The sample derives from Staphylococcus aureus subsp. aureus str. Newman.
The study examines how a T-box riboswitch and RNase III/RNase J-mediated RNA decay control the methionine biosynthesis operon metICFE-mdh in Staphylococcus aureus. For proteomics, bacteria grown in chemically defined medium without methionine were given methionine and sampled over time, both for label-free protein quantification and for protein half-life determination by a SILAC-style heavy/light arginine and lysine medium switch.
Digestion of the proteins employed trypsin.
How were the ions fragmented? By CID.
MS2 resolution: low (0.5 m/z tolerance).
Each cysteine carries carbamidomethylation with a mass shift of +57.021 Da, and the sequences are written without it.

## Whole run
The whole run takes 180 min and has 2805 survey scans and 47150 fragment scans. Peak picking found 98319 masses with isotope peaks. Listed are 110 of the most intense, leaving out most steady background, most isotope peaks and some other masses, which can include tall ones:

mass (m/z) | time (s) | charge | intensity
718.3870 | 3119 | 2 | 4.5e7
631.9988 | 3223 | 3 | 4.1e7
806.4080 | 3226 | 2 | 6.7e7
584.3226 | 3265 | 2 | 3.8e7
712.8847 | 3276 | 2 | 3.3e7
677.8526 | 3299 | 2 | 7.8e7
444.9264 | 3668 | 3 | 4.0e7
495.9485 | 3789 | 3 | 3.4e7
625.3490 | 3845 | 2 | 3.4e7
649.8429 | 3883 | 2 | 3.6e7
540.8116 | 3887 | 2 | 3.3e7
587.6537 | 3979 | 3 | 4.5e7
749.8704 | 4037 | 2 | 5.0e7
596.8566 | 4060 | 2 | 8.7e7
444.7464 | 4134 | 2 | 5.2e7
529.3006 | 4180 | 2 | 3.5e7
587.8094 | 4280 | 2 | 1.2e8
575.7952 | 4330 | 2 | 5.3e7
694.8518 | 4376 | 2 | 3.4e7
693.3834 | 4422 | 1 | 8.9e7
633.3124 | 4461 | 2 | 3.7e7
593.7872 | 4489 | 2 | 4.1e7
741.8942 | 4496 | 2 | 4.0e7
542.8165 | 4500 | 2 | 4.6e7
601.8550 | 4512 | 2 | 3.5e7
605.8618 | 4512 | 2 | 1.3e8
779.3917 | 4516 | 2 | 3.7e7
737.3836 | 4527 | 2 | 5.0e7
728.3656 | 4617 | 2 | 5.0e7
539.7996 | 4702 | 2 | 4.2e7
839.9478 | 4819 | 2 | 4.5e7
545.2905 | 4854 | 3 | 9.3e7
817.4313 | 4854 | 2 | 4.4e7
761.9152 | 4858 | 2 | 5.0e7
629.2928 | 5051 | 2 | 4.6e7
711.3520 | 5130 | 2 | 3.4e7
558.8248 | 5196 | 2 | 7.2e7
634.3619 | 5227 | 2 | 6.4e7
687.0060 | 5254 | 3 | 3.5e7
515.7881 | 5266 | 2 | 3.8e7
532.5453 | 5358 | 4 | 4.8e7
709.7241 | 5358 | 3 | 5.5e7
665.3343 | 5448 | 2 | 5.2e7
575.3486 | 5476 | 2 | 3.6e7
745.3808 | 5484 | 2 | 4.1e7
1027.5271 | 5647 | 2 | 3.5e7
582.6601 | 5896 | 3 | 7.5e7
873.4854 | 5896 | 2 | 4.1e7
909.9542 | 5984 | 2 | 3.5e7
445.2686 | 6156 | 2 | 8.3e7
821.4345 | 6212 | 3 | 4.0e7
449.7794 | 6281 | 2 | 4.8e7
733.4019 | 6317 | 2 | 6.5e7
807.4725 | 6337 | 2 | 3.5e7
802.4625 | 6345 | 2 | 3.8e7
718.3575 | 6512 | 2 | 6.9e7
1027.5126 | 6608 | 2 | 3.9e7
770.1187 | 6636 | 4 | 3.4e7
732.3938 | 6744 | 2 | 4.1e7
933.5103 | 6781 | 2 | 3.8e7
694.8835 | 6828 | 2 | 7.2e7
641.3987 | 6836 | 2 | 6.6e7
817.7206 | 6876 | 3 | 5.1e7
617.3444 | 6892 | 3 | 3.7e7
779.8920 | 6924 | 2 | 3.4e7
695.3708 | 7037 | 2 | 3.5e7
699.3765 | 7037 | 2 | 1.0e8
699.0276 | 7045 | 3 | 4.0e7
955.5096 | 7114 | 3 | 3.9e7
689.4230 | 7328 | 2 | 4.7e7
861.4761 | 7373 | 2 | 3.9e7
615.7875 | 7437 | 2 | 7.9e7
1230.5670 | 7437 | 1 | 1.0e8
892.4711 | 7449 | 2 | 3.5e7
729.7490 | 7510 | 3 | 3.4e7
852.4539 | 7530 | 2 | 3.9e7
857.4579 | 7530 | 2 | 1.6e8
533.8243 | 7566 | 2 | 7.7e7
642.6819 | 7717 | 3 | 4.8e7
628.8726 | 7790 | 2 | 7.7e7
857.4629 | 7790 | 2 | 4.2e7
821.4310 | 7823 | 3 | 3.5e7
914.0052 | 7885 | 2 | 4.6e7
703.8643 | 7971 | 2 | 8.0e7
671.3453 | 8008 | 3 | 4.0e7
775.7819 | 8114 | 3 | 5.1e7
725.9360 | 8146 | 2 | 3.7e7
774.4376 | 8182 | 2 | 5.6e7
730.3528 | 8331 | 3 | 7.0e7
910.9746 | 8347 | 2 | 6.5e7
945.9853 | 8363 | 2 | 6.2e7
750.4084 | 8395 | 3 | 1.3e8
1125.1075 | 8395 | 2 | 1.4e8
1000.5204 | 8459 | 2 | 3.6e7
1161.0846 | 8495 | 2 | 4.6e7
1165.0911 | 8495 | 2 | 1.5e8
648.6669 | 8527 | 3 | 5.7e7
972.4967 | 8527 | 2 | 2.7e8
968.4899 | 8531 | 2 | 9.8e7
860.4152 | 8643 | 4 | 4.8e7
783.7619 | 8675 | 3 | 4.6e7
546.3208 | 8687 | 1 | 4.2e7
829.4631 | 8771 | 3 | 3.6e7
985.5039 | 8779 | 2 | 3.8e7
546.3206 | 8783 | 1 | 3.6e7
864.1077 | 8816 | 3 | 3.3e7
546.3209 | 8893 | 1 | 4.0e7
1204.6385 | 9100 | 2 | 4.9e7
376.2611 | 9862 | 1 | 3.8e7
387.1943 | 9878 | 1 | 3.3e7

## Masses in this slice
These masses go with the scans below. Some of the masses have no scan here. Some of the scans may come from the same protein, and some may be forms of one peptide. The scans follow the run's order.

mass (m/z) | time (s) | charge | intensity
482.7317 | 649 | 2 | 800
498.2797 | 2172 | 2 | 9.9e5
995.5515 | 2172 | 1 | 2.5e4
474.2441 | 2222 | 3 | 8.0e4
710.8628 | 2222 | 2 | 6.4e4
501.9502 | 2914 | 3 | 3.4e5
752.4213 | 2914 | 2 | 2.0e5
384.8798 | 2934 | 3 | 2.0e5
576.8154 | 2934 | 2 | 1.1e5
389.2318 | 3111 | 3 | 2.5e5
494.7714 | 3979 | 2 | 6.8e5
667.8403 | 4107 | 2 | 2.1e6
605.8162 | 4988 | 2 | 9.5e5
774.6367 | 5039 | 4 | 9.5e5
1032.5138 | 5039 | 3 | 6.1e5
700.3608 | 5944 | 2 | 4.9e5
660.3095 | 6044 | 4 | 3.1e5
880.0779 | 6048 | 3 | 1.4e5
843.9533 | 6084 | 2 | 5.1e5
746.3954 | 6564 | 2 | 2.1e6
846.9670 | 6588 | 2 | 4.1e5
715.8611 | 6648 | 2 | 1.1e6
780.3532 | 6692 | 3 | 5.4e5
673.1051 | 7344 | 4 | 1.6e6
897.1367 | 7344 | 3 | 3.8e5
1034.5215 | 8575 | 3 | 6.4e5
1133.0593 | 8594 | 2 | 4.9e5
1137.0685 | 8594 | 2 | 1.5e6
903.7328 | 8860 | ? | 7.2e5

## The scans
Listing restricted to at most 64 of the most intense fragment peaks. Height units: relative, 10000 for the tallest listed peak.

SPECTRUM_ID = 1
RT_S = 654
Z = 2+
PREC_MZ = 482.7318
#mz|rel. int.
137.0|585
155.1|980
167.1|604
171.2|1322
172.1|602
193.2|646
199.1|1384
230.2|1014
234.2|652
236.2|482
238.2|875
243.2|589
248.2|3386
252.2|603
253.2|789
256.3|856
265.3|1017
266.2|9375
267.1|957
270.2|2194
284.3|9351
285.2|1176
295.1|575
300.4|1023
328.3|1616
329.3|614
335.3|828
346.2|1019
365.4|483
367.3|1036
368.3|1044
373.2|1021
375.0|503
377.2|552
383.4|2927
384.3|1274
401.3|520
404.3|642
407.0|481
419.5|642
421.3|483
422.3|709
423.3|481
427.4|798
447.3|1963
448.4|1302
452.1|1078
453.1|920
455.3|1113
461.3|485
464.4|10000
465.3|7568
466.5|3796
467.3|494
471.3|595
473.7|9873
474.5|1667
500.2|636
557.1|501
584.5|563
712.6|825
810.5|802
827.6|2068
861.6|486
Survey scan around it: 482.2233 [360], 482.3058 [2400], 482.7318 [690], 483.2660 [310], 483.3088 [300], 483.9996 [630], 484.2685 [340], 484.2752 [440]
Assignments: 155.1 [y1]; 270.2 [y2]; 471.3 [y4]; 584.5 [y5]; 712.6 [y6]; 827.6 [y7]; 810.5 [b7]; 252.2 [y2-H2O]; 367.3 [y3-NH3]; 473.7 [precursor-H2O^2]
Candidate sequences:
#1 HDQISNDK[Label:13C(6)15N(2)] 99%
Protein: Epimerase family protein SAV0769 (SAV0769, Q99VK8)

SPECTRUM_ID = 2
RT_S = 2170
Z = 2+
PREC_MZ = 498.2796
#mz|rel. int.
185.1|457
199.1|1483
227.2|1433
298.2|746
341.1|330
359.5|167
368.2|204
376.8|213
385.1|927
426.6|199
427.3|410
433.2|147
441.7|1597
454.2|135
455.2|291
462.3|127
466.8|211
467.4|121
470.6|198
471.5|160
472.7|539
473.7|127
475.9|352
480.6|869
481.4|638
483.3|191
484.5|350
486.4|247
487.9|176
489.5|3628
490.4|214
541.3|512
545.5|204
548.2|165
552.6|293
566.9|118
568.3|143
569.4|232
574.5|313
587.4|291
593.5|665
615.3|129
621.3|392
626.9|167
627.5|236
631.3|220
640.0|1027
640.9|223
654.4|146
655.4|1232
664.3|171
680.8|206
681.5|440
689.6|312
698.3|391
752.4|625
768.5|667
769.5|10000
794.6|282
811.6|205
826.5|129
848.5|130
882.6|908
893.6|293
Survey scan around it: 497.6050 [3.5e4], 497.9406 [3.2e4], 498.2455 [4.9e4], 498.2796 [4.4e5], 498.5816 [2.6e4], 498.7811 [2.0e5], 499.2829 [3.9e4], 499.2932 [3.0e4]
Assignments: 185.1 [y1]; 298.2 [y2]; 427.3 [y3]; 655.4 [y5]; 769.5 [y6]; 385.1 [y6^2]; 882.6 [y7]; 441.7 [y7^2]; 227.2 [b2]; 455.2 [b4]; 569.4 [b5]; 698.3 [b6]; 811.6 [b7]; 752.4 [y6-NH3]; 199.1 [a2]; 489.5 [precursor-H2O^2]
Candidate sequences:
#1 ILNNNEIR[Label:13C(6)15N(4)] 99%
Protein: DNA gyrase subunit B (gyrB, P0A0K8)

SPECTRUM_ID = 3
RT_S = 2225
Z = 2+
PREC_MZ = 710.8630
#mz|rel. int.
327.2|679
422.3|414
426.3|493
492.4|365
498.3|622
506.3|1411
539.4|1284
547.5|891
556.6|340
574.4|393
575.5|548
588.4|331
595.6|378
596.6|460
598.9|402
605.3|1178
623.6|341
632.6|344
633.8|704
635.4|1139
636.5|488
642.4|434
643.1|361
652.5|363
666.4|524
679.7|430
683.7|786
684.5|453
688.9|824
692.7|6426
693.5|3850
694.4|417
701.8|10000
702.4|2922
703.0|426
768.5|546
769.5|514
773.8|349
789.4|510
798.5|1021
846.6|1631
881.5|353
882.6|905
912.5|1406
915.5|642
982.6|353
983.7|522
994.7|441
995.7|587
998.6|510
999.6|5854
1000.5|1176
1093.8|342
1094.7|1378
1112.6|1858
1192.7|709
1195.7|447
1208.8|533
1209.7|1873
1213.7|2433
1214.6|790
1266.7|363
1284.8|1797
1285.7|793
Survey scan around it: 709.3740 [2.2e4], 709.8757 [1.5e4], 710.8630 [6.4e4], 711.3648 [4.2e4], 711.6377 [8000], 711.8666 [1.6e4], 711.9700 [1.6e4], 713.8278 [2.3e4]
Assignments: 506.3 [y4]; 635.4 [y5]; 798.5 [y6]; 912.5 [y7]; 999.6 [y8]; 1112.6 [y9]; 1213.7 [y10]; 1284.8 [y11]; 422.3 [b4]; 623.6 [b6]; 915.5 [b8]; 982.6 [y8-NH3]; 1195.7 [y10-H2O]; 1266.7 [y11-H2O]; 492.4 [b5-NH3]; 605.3 [b6-H2O]; 768.5 [b7-H2O]; 998.6 [b9-H2O]; 701.8 [precursor-H2O^2]; 636.5 [y5 M+1]; 1000.5 [y8 M+1]; 1214.6 [y10 M+1]; 1285.7 [y11 M+1]
Candidate sequences:
#1 K[Label:13C(6)15N(2)]ATISNYETGYR[Label:13C(6)15N(4)] 99%
Protein: Phage cI-like repressor (NWMN_0994, A0A0H3K845)

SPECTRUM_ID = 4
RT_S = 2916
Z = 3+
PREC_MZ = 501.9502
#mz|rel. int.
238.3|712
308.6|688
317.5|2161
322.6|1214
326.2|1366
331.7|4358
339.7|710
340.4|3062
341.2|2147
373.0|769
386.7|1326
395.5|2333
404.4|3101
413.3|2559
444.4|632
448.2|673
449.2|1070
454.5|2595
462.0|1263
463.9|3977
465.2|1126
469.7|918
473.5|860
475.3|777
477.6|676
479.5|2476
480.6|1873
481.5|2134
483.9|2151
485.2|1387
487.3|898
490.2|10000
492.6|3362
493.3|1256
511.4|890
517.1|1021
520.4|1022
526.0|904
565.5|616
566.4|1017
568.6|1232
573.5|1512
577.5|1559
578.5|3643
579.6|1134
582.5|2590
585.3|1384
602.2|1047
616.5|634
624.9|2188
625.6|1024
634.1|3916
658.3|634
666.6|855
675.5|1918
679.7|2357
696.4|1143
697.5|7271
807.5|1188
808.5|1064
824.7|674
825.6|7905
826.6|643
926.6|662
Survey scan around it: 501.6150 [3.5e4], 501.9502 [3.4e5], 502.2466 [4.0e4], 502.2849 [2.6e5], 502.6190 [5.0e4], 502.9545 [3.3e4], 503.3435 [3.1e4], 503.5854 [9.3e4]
Assignments: 454.5 [y4]; 582.5 [y5]; 697.5 [y6]; 825.6 [y7]; 413.3 [y7^2]; 926.6 [y8]; 463.9 [y8^2]; 520.4 [y9^2]; 577.5 [y10^2]; 634.1 [y11^2]; 238.3 [b2]; 578.5 [b5]; 679.7 [b6]; 340.4 [b6^2]; 404.4 [b7^2]; 462.0 [b8^2]; 526.0 [b9^2]; 675.5 [b12^2]; 395.5 [b7-H2O^2]; 517.1 [b9-H2O^2]; 573.5 [b10-H2O^2]; 666.6 [b12-H2O^2]; 807.5 [b7 or y7-H2O]; 579.6 [b5 M+1]; 826.6 [y7 M+1]
Candidate sequences:
#1 TK[Label:13C(6)15N(2)]LNLTQDQLGEK[Label:13C(6)15N(2)] 99%
Protein: Phage cI-like repressor (NWMN_0994, A0A0H3K845)

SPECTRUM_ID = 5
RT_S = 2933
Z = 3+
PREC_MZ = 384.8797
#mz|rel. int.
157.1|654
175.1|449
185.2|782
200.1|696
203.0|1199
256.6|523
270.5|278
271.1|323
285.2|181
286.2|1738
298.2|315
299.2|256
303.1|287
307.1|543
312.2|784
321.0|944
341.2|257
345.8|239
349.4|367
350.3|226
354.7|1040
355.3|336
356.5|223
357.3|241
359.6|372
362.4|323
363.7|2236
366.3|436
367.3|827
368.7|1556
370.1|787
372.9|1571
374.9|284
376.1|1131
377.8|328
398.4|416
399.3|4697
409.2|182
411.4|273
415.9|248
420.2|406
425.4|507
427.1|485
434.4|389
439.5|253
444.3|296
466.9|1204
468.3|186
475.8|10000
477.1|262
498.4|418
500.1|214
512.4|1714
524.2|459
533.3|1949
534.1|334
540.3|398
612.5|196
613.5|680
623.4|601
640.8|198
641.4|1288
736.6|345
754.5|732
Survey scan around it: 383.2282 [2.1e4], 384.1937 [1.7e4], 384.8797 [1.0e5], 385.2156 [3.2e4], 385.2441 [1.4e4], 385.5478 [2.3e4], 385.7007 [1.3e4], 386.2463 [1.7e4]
Assignments: 286.2 [y2]; 399.3 [y3]; 512.4 [y4]; 613.5 [y5]; 363.7 [y6^2]; 475.8 [y8^2]; 533.3 [y9^2]; 203.0 [b2]; 540.3 [b5]; 641.4 [b6]; 321.0 [b6^2]; 754.5 [b7]; 466.9 [y8-H2O^2]; 623.4 [b6-H2O]; 368.7 [b7-H2O^2]; 175.1 [a2]
Candidate sequences:
#1 SDSHITILTR[Label:13C(6)15N(4)] 99%
Protein: Epimerase family protein SAV0769 (SAV0769, Q99VK8)

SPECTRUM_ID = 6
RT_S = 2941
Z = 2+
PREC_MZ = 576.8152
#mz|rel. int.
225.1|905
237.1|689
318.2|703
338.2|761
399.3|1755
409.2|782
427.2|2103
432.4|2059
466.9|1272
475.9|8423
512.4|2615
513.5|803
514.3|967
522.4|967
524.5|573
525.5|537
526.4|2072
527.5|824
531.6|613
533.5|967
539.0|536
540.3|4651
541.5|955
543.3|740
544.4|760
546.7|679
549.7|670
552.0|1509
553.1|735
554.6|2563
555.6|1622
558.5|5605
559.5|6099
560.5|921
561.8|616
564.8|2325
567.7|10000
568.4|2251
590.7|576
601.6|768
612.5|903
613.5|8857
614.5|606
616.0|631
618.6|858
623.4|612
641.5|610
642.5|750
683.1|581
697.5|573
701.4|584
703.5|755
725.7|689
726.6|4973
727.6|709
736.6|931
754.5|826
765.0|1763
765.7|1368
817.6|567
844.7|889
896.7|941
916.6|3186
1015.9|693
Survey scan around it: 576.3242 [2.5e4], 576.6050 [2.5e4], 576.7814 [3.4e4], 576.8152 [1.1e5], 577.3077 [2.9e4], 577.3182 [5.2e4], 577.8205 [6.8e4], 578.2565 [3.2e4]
The same neutral mass as scan 5, at another charge and at about the same time. Recurring here: scan 5's b5, b7, y3, y4, y5, y8^2 and y9^2.
Assignments: 399.3 [y3]; 512.4 [y4]; 613.5 [y5]; 726.6 [y6]; 432.4 [y7^2]; 475.9 [y8^2]; 533.5 [y9^2]; 427.2 [b4]; 540.3 [b5]; 754.5 [b7]; 466.9 [y8-H2O^2]; 409.2 [b4-H2O]; 522.4 [b5-H2O]; 623.4 [b6-H2O]; 567.7 [precursor-H2O^2]; 513.5 [y4 M+1]; 541.5 [b5 M+1]; 614.5 [y5 M+1]; 727.6 [y6 M+1]
Candidate sequences:
#1 SDSHITILTR[Label:13C(6)15N(4)] 99%
Protein: Epimerase family protein SAV0769 (SAV0769, Q99VK8)

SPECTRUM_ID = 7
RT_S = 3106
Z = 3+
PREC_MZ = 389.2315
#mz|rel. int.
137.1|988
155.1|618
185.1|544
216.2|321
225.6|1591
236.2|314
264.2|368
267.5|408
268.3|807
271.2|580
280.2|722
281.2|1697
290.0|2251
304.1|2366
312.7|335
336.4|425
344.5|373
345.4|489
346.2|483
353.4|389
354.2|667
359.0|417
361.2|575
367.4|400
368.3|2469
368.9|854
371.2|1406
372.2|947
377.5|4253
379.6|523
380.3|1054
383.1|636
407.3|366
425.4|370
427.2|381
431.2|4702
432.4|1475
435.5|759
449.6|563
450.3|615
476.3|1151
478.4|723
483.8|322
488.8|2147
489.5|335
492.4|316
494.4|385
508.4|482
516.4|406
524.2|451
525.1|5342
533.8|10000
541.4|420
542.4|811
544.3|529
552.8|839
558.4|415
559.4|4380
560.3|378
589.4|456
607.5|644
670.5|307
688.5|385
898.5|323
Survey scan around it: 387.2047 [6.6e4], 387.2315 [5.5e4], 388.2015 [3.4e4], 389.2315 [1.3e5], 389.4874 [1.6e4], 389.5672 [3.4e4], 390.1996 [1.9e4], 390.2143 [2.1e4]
Assignments: 155.1 [y1]; 268.3 [y2]; 431.2 [y3]; 559.4 [y4]; 280.2 [y4^2]; 688.5 [y5]; 533.8 [y8^2]; 236.2 [b2]; 478.4 [b4]; 607.5 [b5]; 304.1 [b5^2]; 368.3 [b6^2]; 898.5 [b7]; 137.1 [y1-H2O]; 542.4 [y4-NH3]; 525.1 [y8-H2O^2]; 432.4 [y3 M+1]; 560.3 [y4 M+1]
Candidate sequences:
#1 VK[Label:13C(6)15N(2)]EIEQYIK[Label:13C(6)15N(2)] 99%
Protein: Uncharacterized protein (NWMN_0229, A0A0H3K5X4)

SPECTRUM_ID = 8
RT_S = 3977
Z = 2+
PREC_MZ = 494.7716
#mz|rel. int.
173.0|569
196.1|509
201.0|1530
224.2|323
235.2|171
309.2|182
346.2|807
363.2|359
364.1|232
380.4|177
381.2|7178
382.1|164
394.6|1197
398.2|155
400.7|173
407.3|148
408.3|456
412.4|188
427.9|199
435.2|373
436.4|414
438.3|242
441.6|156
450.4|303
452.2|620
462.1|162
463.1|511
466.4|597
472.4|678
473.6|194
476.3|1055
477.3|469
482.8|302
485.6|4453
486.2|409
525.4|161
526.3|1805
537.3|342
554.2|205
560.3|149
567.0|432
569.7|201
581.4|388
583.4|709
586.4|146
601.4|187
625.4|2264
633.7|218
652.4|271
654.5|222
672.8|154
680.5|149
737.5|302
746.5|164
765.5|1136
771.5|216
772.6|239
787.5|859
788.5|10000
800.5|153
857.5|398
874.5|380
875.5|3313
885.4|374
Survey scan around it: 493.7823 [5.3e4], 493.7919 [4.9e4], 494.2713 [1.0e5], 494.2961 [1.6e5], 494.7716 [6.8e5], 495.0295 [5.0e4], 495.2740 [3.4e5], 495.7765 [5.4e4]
Assignments: 526.3 [y4]; 625.4 [y5]; 788.5 [y6]; 394.6 [y6^2]; 875.5 [y7]; 438.3 [y7^2]; 201.0 [b2]; 463.1 [b4]; 771.5 [y6-NH3]; 857.5 [y7-H2O]; 346.2 [b3-H2O]; 173.0 [a2]; 435.2 [a4]; 485.6 [precursor-H2O^2]
Candidate sequences:
#1 ISYVNWAK[Label:13C(6)15N(2)] 99%
Protein: Epimerase family protein SAV0769 (SAV0769, Q99VK8)

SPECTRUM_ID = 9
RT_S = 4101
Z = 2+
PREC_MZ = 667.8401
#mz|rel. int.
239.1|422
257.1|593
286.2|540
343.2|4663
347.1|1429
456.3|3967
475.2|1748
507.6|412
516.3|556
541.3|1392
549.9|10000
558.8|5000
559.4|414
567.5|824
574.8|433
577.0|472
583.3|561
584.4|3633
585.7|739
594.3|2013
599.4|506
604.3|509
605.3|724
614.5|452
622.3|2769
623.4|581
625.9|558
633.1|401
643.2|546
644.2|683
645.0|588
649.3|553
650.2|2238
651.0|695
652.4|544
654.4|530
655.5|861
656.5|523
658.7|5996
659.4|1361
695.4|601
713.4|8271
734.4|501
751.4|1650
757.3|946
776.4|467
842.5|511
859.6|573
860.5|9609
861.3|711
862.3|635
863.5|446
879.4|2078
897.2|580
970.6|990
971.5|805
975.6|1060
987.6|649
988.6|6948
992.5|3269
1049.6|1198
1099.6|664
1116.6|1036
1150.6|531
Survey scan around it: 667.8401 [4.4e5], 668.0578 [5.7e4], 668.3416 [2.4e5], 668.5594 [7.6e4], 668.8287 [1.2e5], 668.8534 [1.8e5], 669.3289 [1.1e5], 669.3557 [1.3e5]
Assignments: 286.2 [y2]; 343.2 [y3]; 456.3 [y4]; 584.4 [y5]; 713.4 [y6]; 860.5 [y7]; 988.6 [y8]; 1116.6 [y9]; 558.8 [y9^2]; 347.1 [b3]; 475.2 [b4]; 622.3 [b5]; 751.4 [b6]; 879.4 [b7]; 992.5 [b8]; 1049.6 [b9]; 1150.6 [b10]; 695.4 [y6-H2O]; 842.5 [y7-H2O]; 970.6 [y8-H2O]; 1099.6 [y9-NH3]; 604.3 [b5-H2O]; 605.3 [b5-NH3]; 734.4 [b6-NH3]; 975.6 [b8-NH3]; 594.3 [y10^2 or a5]; 658.7 [precursor-H2O^2]; 623.4 [b5 M+1]
Candidate sequences:
#1 FAQQFEQLGTR[Label:13C(6)15N(4)] 99%
Protein: Epimerase family protein SAV0769 (SAV0769, Q99VK8)

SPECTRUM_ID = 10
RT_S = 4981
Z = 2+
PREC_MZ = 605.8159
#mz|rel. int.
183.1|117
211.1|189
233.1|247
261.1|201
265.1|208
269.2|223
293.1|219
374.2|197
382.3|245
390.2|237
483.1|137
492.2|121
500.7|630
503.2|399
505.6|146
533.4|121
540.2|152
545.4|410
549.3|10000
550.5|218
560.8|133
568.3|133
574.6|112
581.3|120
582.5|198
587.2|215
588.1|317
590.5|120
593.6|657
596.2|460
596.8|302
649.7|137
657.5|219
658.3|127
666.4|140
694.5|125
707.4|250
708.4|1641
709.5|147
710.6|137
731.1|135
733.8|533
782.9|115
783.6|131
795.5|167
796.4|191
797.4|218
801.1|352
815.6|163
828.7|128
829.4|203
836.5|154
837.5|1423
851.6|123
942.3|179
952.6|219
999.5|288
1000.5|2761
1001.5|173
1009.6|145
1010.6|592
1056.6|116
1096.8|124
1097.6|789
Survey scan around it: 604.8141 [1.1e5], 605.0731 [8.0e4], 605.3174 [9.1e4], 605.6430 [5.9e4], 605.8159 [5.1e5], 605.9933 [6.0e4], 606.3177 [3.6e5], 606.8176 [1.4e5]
Assignments: 269.2 [y3]; 382.3 [y4]; 545.4 [y5]; 708.4 [y6]; 837.5 [y7]; 1000.5 [y8]; 1097.6 [y9]; 549.3 [y9^2]; 503.2 [b4]; 829.4 [b6]; 999.5 [b8]; 596.8 [precursor-H2O^2]; 709.5 [y6 M+1]; 1001.5 [y8 M+1]
Candidate sequences:
#1 LPYEYYIGGK[Label:13C(6)15N(2)] 99%
Protein: a variant or close relative of Epimerase family protein SAV0769 (SAV0769, Q99VK8)

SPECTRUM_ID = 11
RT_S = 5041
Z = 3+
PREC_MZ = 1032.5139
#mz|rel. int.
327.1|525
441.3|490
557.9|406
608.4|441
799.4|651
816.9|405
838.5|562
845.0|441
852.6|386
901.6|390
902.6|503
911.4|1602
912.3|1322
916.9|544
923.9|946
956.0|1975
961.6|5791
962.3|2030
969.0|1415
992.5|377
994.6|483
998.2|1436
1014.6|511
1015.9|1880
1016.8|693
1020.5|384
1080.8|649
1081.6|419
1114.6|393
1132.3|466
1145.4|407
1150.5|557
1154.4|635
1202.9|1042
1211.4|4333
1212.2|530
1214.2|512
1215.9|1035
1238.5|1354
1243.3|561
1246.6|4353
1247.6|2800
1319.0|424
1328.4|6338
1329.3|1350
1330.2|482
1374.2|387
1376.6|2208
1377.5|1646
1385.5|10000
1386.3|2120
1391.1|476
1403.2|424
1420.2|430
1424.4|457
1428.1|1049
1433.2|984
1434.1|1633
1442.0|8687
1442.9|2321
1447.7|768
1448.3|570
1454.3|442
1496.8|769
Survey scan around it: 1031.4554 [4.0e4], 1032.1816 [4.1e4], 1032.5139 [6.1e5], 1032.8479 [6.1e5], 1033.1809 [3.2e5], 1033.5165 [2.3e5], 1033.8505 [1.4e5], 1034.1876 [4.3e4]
Assignments: 799.4 [y6]; 1114.6 [y9]; 557.9 [y9^2]; 1215.9 [y10]; 911.4 [y15^2]; 969.0 [y16^2]; 1154.4 [y19^2]; 1211.4 [y20^2]; 1246.6 [y21^2]; 1328.4 [y22^2]; 1385.5 [y23^2]; 923.9 [y23^3]; 1442.0 [y24^2]; 961.6 [y24^3]; 327.1 [b3]; 441.3 [b4]; 1428.1 [b24^2]; 1376.6 [y23-H2O^2 or y23-NH3^2]; 1433.2 [y24-NH3^2 or y24-H2O^2]
Candidate sequences:
#1 NVLNYANEQLDEQNK[Label:13C(6)15N(2)]VTSIDEYK[Label:13C(6)15N(2)]ESK[Label:13C(6)15N(2)] 99%
Protein: Phage cI-like repressor (NWMN_0994, A0A0H3K845)

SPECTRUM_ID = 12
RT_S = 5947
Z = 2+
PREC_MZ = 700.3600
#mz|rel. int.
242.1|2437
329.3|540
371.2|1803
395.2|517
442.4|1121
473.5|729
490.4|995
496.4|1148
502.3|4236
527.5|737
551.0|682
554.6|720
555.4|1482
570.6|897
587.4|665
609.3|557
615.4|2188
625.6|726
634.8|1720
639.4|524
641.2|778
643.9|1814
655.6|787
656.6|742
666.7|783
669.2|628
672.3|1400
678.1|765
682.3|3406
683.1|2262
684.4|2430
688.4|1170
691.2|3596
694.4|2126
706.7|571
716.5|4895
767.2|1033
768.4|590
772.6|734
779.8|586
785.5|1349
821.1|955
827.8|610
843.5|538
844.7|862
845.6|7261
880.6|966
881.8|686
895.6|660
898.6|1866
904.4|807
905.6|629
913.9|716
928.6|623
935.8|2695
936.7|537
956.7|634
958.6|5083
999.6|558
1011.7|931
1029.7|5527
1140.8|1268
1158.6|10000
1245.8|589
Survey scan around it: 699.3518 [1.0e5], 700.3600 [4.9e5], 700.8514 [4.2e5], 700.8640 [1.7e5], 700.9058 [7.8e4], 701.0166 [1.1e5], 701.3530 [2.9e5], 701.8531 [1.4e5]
Assignments: 502.3 [y4]; 615.4 [y5]; 716.5 [y6]; 845.6 [y7]; 958.6 [y8]; 1029.7 [y9]; 1158.6 [y10]; 643.9 [y11^2]; 442.4 [b4]; 555.4 [b5]; 684.4 [b6]; 785.5 [b7]; 898.6 [b8]; 880.6 [b8-H2O]; 1011.7 [b9-H2O]; 527.5 [a5]; 242.1 [y2 or b2]; 371.2 [y3 or b3]; 691.2 [precursor-H2O^2]; 881.8 [b8-H2O M+1]
Candidate sequences:
#1 IQEALETLMEGR[Label:13C(6)15N(4)] 99%
Protein: ABC transporter ATP-binding protein (NWMN_0613, A0A0H3KEV4)

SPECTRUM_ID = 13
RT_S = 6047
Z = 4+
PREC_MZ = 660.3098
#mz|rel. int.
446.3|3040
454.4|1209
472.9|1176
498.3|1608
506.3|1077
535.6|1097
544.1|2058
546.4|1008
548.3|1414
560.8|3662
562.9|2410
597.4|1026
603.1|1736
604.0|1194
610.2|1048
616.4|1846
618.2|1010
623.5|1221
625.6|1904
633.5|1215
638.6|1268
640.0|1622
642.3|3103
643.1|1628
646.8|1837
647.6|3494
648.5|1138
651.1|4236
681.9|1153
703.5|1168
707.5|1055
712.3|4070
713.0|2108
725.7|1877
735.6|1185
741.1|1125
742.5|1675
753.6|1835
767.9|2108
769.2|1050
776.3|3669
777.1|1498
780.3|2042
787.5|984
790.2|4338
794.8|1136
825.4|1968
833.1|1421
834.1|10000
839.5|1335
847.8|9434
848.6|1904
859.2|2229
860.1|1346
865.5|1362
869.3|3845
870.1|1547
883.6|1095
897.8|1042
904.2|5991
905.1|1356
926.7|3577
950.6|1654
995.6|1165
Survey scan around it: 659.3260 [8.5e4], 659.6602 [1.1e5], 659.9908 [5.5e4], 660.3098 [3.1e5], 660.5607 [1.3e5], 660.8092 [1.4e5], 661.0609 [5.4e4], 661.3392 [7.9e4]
Assignments: 548.3 [y4]; 995.6 [y8]; 712.3 [y11^2]; 776.3 [y12^2]; 834.1 [y13^2]; 869.3 [y14^2]; 926.7 [y15^2]
Candidate sequences:
#1 YK[Label:13C(6)15N(2)]GLGEMNADQLWETTMNPEHR[Label:13C(6)15N(4)] 90%
Protein: DNA gyrase subunit B (gyrB, P0A0K8)

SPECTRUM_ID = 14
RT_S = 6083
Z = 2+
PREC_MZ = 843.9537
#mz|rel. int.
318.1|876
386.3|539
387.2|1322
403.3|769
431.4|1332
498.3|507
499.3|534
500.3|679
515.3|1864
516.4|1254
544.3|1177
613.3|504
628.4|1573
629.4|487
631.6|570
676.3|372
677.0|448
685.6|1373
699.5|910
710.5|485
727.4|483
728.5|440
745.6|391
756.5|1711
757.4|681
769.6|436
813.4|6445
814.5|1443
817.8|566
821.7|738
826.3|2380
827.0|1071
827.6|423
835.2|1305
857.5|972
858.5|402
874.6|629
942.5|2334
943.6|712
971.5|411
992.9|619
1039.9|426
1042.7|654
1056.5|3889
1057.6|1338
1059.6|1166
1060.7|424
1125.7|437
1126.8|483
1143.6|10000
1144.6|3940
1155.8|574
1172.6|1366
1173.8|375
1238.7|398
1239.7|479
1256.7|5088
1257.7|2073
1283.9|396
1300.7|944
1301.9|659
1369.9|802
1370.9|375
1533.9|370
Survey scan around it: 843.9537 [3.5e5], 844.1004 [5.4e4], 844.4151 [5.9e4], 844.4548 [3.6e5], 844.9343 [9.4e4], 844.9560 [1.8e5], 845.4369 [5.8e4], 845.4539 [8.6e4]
Assignments: 387.2 [y3]; 515.3 [y4]; 628.4 [y5]; 699.5 [y6]; 756.5 [y7]; 813.4 [y8]; 942.5 [y9]; 1056.5 [y10]; 1143.6 [y11]; 1256.7 [y12]; 1369.9 [y13]; 685.6 [y13^2]; 318.1 [b3]; 431.4 [b4]; 544.3 [b5]; 745.6 [b7]; 874.6 [b8]; 1059.6 [b11]; 1172.6 [b12]; 1300.7 [b13]; 498.3 [y4-NH3]; 1125.7 [y11-H2O]; 1238.7 [y12-H2O]; 1239.7 [y12-NH3]; 613.3 [b6-H2O]; 727.4 [b7-H2O]; 857.5 [b8-NH3]; 971.5 [b10-NH3]; 1042.7 [b11-NH3]; 1155.8 [b12-NH3]; 1283.9 [b13-NH3]; 403.3 [a4]; 835.2 [precursor-H2O^2]; 629.4 [y5 M+1]; 757.4 [y7 M+1]; 814.5 [y8 M+1]; 858.5 [b8-NH3 M+1]; 943.6 [y9 M+1]; 1057.6 [y10 M+1]; 1060.7 [b11 M+1]; 1144.6 [y11 M+1]; 1173.8 [b12 M+1]; 1257.7 [y12 M+1]; 1301.9 [b13 M+1]; 1370.9 [y13 M+1]
Candidate sequences:
#1 FGIILSNEGGALQTMK[Label:13C(6)15N(2)] 99%
Protein: a variant or close relative of Epimerase family protein SAV0769 (SAV0769, Q99VK8)

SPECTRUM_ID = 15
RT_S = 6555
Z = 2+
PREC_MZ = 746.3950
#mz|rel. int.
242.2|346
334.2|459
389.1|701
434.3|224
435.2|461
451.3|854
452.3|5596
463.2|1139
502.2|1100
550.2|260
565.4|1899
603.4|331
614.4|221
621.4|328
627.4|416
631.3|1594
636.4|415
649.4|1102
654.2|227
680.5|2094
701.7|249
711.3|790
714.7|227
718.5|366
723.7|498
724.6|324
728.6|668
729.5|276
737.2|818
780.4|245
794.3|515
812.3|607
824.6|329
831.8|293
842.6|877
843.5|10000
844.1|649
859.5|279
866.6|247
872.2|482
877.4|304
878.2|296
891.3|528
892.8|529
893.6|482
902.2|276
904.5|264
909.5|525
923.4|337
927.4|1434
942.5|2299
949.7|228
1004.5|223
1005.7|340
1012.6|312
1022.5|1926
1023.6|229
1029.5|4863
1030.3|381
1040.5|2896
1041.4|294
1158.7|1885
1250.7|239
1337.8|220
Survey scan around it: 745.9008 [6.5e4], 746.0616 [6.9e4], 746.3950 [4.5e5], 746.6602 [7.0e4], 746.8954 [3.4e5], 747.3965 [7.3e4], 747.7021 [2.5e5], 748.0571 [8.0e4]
Assignments: 242.2 [y2]; 452.3 [y4]; 565.4 [y5]; 680.5 [y6]; 843.5 [y7]; 942.5 [y8]; 1029.5 [y9]; 1158.7 [y10]; 636.4 [y11^2]; 334.2 [b3]; 463.2 [b4]; 550.2 [b5]; 649.4 [b6]; 812.3 [b7]; 927.4 [b8]; 1040.5 [b9]; 1250.7 [b11]; 1337.8 [b12]; 434.3 [y4-H2O]; 631.3 [b6-H2O]; 794.3 [b7-H2O]; 909.5 [b8-H2O]; 1022.5 [b9-H2O]; 737.2 [precursor-H2O^2]; 1023.6 [b9-H2O M+1]; 1030.3 [y9 M+1]; 1041.4 [b9 M+1]
Candidate sequences:
#1 YGLESVYDIPLSK[Label:13C(6)15N(2)] 99%
Protein: ABC transporter ATP-binding protein (NWMN_0613, A0A0H3KEV4)

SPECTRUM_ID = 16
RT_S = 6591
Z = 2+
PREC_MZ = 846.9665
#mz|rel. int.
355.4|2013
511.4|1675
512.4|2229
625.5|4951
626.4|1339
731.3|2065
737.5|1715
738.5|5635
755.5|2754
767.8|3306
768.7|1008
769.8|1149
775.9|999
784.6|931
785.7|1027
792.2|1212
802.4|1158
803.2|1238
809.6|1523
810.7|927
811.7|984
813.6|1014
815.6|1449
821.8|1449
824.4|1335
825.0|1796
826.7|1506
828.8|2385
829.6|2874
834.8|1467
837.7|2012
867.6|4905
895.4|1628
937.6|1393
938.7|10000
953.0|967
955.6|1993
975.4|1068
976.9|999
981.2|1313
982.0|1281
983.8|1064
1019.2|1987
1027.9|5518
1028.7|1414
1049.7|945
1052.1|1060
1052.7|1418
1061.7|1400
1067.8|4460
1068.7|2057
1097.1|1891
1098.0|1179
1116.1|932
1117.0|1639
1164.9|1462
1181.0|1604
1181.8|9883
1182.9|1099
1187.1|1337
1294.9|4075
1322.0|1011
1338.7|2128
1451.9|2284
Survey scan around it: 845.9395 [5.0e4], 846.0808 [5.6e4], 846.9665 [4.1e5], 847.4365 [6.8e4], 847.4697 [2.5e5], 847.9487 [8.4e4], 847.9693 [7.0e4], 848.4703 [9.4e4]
Assignments: 355.4 [y3]; 511.4 [y5]; 625.5 [y6]; 738.5 [y7]; 867.6 [y8]; 938.7 [y9]; 1067.8 [y10]; 1181.8 [y11]; 1294.9 [y12]; 512.4 [b5]; 626.4 [b6]; 755.5 [b7]; 826.7 [b8]; 955.6 [b9]; 1338.7 [b13]; 1451.9 [b14]; 1049.7 [y10-H2O]; 737.5 [b7-H2O]; 937.6 [b9-H2O]; 1182.9 [y11 M+1]
Candidate sequences:
#1 VADLLNEAELNGVISK[Label:13C(6)15N(2)] 99%
Protein: 2-dehydropantoate 2-reductase (apbA, A0A0H3KAD7)

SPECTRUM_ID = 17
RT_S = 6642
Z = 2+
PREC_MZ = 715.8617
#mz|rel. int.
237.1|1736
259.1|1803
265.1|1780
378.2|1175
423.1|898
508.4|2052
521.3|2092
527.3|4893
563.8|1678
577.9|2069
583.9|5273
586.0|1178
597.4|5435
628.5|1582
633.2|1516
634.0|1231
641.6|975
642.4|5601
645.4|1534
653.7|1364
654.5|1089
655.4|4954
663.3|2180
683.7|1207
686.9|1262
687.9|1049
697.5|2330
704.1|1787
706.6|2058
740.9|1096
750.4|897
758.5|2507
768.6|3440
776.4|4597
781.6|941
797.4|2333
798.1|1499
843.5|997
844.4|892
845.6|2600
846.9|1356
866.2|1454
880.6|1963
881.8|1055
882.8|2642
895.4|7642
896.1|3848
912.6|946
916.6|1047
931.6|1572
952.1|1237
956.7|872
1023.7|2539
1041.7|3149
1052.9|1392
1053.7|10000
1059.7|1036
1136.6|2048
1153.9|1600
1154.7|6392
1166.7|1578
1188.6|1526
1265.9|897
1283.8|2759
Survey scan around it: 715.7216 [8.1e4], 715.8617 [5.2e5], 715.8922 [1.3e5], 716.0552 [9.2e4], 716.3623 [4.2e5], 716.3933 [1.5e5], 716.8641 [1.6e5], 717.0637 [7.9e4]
Assignments: 655.4 [y5]; 768.6 [y6]; 931.6 [y7]; 1059.7 [y8]; 1188.6 [y9]; 663.3 [b5]; 776.4 [b6]; 912.6 [b7]; 1041.7 [b8]; 1154.7 [b9]; 1283.8 [b10]; 645.4 [b5-H2O]; 758.5 [b6-H2O]; 1023.7 [b8-H2O]; 1136.6 [b9-H2O]; 521.3 [b8^2 or y8-H2O^2]; 642.4 [b10^2 or y10-H2O^2]
Candidate sequences:
#1 EIEQYIK[Label:13C(6)15N(2)]ELEE 99%
Protein: Uncharacterized protein (NWMN_0229, A0A0H3K5X4)

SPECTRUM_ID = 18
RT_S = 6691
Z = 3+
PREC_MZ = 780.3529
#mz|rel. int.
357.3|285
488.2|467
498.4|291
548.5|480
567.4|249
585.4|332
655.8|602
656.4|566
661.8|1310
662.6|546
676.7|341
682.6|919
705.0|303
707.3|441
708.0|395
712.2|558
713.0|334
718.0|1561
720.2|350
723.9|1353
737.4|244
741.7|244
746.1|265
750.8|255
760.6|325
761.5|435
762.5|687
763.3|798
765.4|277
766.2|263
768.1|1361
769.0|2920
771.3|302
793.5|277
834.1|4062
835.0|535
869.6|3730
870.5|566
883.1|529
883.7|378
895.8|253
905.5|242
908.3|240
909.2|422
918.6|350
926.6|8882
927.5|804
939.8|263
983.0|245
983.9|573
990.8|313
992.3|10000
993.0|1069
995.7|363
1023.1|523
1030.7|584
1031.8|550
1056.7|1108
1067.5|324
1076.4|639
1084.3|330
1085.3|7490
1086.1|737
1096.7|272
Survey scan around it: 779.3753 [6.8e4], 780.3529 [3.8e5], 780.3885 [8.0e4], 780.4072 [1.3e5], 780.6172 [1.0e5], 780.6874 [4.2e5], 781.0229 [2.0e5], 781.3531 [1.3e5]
Relative to scan 13, this peptide measures about 299.17 Da lighter. Recurring here: scan 13's y13^2, y14^2 and y15^2.
Assignments: 834.1 [y13^2]; 869.6 [y14^2]; 926.6 [y15^2]; 992.3 [y16^2]; 661.8 [y16^3]; 1056.7 [y17^2]; 1085.3 [y18^2]; 357.3 [b4]; 488.2 [b5]; 718.0 [y18-H2O^3 or y18-NH3^3]
Candidate sequences:
#1 GLGEMNADQLWETTMNPEHR[Label:13C(6)15N(4)] 99%
Protein: DNA gyrase subunit B (gyrB, P0A0K8)

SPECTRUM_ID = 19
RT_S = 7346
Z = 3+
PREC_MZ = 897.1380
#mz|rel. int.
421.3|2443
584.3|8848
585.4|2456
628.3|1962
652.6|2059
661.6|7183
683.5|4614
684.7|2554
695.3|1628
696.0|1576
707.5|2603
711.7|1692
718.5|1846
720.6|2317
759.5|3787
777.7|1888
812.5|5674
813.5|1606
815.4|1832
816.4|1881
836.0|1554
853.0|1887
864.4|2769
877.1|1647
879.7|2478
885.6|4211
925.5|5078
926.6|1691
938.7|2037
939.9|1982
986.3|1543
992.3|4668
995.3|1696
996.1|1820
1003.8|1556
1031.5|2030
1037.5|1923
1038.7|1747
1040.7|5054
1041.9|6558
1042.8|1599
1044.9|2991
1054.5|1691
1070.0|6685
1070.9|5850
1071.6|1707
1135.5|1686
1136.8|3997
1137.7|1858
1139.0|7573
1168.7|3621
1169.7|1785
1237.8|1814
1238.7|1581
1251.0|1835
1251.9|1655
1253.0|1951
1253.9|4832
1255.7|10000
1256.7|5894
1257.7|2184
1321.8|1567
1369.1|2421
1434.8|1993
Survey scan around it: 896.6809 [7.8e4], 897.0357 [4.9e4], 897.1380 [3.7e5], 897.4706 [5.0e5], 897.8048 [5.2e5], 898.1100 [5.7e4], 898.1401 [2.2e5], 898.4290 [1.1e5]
Assignments: 421.3 [y3]; 584.3 [y4]; 683.5 [y5]; 812.5 [y6]; 925.5 [y7]; 1040.7 [y8]; 1168.7 [y9]; 1255.7 [y10]; 720.6 [y12^2]; 777.7 [y13^2]; 992.3 [y18^2]; 1041.9 [y19^2]; 1070.0 [y20^2]; 1139.0 [y21^2]; 759.5 [y21^3]; 864.4 [y25^3]; 707.5 [b8]; 1037.5 [b12]; 1136.8 [b13]; 1321.8 [b15]; 661.6 [b15^2]; 1434.8 [b16]; 652.6 [b15-H2O^2]; 995.3 [b21-H2O^2]; 816.4 [y23^3 or b18-H2O^2]; 585.4 [y4 M+1]; 684.7 [y5 M+1]; 813.5 [y6 M+1]; 926.6 [y7 M+1]; 1137.7 [b13 M+1]; 1169.7 [y9 M+1]; 1256.7 [y10 M+1]
Candidate sequences:
#1 VSGGLHGVGSSVVNALSQDLEVYVHR[Label:13C(6)15N(4)] 99%
Protein: DNA gyrase subunit B (gyrB, P0A0K8)

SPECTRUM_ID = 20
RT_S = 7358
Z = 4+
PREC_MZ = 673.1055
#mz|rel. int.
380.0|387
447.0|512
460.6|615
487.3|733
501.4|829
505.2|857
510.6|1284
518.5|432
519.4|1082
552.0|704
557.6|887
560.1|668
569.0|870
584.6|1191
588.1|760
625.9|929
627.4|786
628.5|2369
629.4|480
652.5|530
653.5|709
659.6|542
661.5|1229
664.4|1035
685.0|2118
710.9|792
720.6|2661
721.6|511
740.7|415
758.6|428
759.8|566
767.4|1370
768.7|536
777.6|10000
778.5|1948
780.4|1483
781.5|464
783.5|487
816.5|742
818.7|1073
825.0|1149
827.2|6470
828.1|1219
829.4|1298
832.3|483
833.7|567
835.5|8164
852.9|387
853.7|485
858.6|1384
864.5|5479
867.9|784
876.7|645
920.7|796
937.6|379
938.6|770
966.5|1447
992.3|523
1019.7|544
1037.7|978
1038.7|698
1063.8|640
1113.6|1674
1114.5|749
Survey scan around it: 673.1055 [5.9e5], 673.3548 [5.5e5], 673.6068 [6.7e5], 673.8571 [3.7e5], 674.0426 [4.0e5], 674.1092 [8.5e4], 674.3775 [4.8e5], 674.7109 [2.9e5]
The same neutral mass as scan 19, in a different charge state and at about the same time. Recurring here: scan 19's b12, b15^2, y12^2, y13^2, y18^2 and y25^3.
Assignments: 628.5 [y10^2]; 685.0 [y11^2]; 720.6 [y12^2]; 777.6 [y13^2]; 827.2 [y14^2]; 876.7 [y15^2]; 992.3 [y18^2]; 835.5 [y24^3]; 864.5 [y25^3]; 938.6 [b11]; 1037.7 [b12]; 519.4 [b12^2]; 569.0 [b13^2]; 625.9 [b14^2]; 661.5 [b15^2]; 1038.7 [b12 M+1]
Candidate sequences:
#1 VSGGLHGVGSSVVNALSQDLEVYVHR[Label:13C(6)15N(4)] 99%
Protein: DNA gyrase subunit B (gyrB, P0A0K8)

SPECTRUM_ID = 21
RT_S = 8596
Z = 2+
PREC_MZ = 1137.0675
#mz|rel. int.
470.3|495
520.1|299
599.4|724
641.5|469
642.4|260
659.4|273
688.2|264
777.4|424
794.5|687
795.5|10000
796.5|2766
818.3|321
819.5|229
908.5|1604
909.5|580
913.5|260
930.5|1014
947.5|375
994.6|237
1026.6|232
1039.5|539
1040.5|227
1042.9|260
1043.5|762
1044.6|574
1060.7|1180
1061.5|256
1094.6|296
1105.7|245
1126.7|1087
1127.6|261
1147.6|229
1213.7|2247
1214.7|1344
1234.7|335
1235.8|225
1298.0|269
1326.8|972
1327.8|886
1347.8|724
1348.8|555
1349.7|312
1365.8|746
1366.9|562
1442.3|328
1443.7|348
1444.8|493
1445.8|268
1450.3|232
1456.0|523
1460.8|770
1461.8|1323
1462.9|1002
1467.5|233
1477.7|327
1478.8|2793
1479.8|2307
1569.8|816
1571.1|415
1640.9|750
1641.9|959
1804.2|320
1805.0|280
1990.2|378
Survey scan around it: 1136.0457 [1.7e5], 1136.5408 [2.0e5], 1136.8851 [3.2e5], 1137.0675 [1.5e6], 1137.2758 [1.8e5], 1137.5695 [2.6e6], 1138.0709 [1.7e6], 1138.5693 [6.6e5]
Assignments: 470.3 [y3]; 599.4 [y4]; 795.5 [y6]; 908.5 [y7]; 1126.7 [y9]; 1213.7 [y10]; 1326.8 [y11]; 1456.0 [y12]; 1569.8 [y13]; 1640.9 [y14]; 947.5 [b8]; 1060.7 [b9]; 1147.6 [b10]; 1234.7 [b11]; 1365.8 [b12]; 1478.8 [b13]; 1990.2 [b17]; 777.4 [y6-H2O]; 930.5 [b8-NH3]; 1043.5 [b9-NH3]; 1347.8 [b12-H2O]; 1460.8 [b13-H2O]; 1461.8 [b13-NH3]; 796.5 [y6 M+1]; 909.5 [y7 M+1]; 1044.6 [b9-NH3 M+1]; 1061.5 [b9 M+1]; 1127.6 [y9 M+1]; 1214.7 [y10 M+1]; 1235.8 [b11 M+1]; 1327.8 [y11 M+1]; 1366.9 [b12 M+1]; 1462.9 [b13-NH3 M+1]; 1479.8 [b13 M+1]
Candidate sequences:
#1 IYNEIANEISSMIPVEWEK[Label:13C(6)15N(2)] 80%
#2 LYNEIANEISSMIPVEWEK[Label:13C(6)15N(2)] 20%
Leucine and isoleucine cannot be told apart here.
Protein: Uncharacterized protein (NWMN_0229, A0A0H3K5X4)

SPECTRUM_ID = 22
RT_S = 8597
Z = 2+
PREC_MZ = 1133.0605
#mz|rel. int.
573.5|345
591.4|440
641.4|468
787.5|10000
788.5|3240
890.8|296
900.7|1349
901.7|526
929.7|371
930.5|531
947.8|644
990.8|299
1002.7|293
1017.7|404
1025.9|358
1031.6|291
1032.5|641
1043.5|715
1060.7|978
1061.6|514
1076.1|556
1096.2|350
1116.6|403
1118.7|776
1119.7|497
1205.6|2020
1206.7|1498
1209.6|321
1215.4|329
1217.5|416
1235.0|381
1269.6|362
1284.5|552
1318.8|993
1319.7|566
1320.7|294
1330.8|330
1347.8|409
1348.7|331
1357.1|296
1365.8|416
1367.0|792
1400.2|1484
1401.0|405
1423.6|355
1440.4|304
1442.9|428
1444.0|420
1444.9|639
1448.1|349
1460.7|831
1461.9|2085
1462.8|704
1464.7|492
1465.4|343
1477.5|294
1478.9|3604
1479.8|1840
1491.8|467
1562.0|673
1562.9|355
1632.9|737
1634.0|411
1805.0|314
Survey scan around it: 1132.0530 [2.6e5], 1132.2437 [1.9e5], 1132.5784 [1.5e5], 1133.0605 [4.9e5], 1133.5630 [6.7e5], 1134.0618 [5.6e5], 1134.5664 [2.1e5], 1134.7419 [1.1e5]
Assignments: 591.4 [y4]; 787.5 [y6]; 900.7 [y7]; 1031.6 [y8]; 1118.7 [y9]; 1205.6 [y10]; 1318.8 [y11]; 1562.0 [y13]; 1632.9 [y14]; 1060.7 [b9]; 1365.8 [b12]; 1478.9 [b13]; 573.5 [y4-H2O]; 930.5 [b8-NH3]; 1347.8 [b12-H2O]; 1460.7 [b13-H2O]; 1461.9 [b13-NH3]; 788.5 [y6 M+1]; 901.7 [y7 M+1]; 1061.6 [b9 M+1]; 1206.7 [y10 M+1]; 1319.7 [y11 M+1]; 1462.8 [b13-NH3 M+1]; 1479.8 [b13 M+1]; 1562.9 [y13 M+1]; 1634.0 [y14 M+1]
Candidate sequences:
#1 IYNEIANEISSMIPVEWEK 98%
Protein: Uncharacterized protein (NWMN_0229, A0A0H3K5X4)

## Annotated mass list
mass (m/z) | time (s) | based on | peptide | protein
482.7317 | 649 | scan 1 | HDQISNDK[Label:13C(6)15N(2)] | SAV0769
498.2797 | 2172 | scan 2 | ILNNNEIR[Label:13C(6)15N(4)] | gyrB
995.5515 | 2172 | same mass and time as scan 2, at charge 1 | ILNNNEIR[Label:13C(6)15N(4)] | gyrB
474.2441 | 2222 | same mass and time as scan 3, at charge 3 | K[Label:13C(6)15N(2)]ATISNYETGYR[Label:13C(6)15N(4)] | Phage cI-like repressor (A0A0H3K845)
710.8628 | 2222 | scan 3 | K[Label:13C(6)15N(2)]ATISNYETGYR[Label:13C(6)15N(4)] | Phage cI-like repressor (A0A0H3K845)
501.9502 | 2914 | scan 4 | TK[Label:13C(6)15N(2)]LNLTQDQLGEK[Label:13C(6)15N(2)] | Phage cI-like repressor (A0A0H3K845)
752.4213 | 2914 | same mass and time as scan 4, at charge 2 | TK[Label:13C(6)15N(2)]LNLTQDQLGEK[Label:13C(6)15N(2)] | Phage cI-like repressor (A0A0H3K845)
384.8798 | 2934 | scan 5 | SDSHITILTR[Label:13C(6)15N(4)] | SAV0769
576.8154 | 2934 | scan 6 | SDSHITILTR[Label:13C(6)15N(4)] | SAV0769
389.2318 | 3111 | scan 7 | VK[Label:13C(6)15N(2)]EIEQYIK[Label:13C(6)15N(2)] | Uncharacterized protein (A0A0H3K5X4)
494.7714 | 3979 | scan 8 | ISYVNWAK[Label:13C(6)15N(2)] | SAV0769
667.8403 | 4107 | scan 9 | FAQQFEQLGTR[Label:13C(6)15N(4)] | SAV0769
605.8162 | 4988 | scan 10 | LPYEYYIGGK[Label:13C(6)15N(2)] | a variant or close relative of SAV0769
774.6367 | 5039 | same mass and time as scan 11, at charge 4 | NVLNYANEQLDEQNK[Label:13C(6)15N(2)]VTSIDEYK[Label:13C(6)15N(2)]ESK[Label:13C(6)15N(2)] | Phage cI-like repressor (A0A0H3K845)
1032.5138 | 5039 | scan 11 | NVLNYANEQLDEQNK[Label:13C(6)15N(2)]VTSIDEYK[Label:13C(6)15N(2)]ESK[Label:13C(6)15N(2)] | Phage cI-like repressor (A0A0H3K845)
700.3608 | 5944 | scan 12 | IQEALETLMEGR[Label:13C(6)15N(4)] | ABC transporter ATP-binding protein (A0A0H3KEV4)
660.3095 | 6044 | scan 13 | YK[Label:13C(6)15N(2)]GLGEMNADQLWETTMNPEHR[Label:13C(6)15N(4)] | gyrB
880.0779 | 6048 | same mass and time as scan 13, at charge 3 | YK[Label:13C(6)15N(2)]GLGEMNADQLWETTMNPEHR[Label:13C(6)15N(4)] | gyrB
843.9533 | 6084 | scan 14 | FGIILSNEGGALQTMK[Label:13C(6)15N(2)] | a variant or close relative of SAV0769
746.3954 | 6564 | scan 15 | YGLESVYDIPLSK[Label:13C(6)15N(2)] | ABC transporter ATP-binding protein (A0A0H3KEV4)
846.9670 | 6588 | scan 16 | VADLLNEAELNGVISK[Label:13C(6)15N(2)] | apbA
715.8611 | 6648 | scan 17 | EIEQYIK[Label:13C(6)15N(2)]ELEE | Uncharacterized protein (A0A0H3K5X4)
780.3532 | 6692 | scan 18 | GLGEMNADQLWETTMNPEHR[Label:13C(6)15N(4)] | gyrB
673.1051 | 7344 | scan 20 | VSGGLHGVGSSVVNALSQDLEVYVHR[Label:13C(6)15N(4)] | gyrB
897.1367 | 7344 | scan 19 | VSGGLHGVGSSVVNALSQDLEVYVHR[Label:13C(6)15N(4)] | gyrB
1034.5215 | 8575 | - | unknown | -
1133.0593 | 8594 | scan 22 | IYNEIANEISSMIPVEWEK | Uncharacterized protein (A0A0H3K5X4)
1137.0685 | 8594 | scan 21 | IYNEIANEISSMIPVEWEK[Label:13C(6)15N(2)] (I or L uncertain) | Uncharacterized protein (A0A0H3K5X4)
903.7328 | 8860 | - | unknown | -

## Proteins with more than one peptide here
- Scans 1, 5, 6, 8, 9, 10 and 14: 6 peptides of Epimerase family protein SAV0769 (SAV0769, Q99VK8) or of its close relatives.
- Scans 2, 13, 18, 19 and 20: 4 peptides of DNA gyrase subunit B (gyrB, P0A0K8). These scans cover residues 119-144, 472-479 and 580-601 of its 644 residues.
- Scans 3, 4 and 11: 3 peptides of Phage cI-like repressor (NWMN_0994, A0A0H3K845). These scans cover residues 19-31, 36-47 and 93-118 of its 239 residues.
- Scans 7, 17, 21 and 22: 3 peptides of Uncharacterized protein (NWMN_0229, A0A0H3K5X4). These scans cover residues 10-28 and 151-163 of its 163 residues.
- Scans 12 and 15: 2 peptides of ABC transporter ATP-binding protein (NWMN_0613, A0A0H3KEV4). These scans cover residues 394-406 and 511-522 of its 575 residues.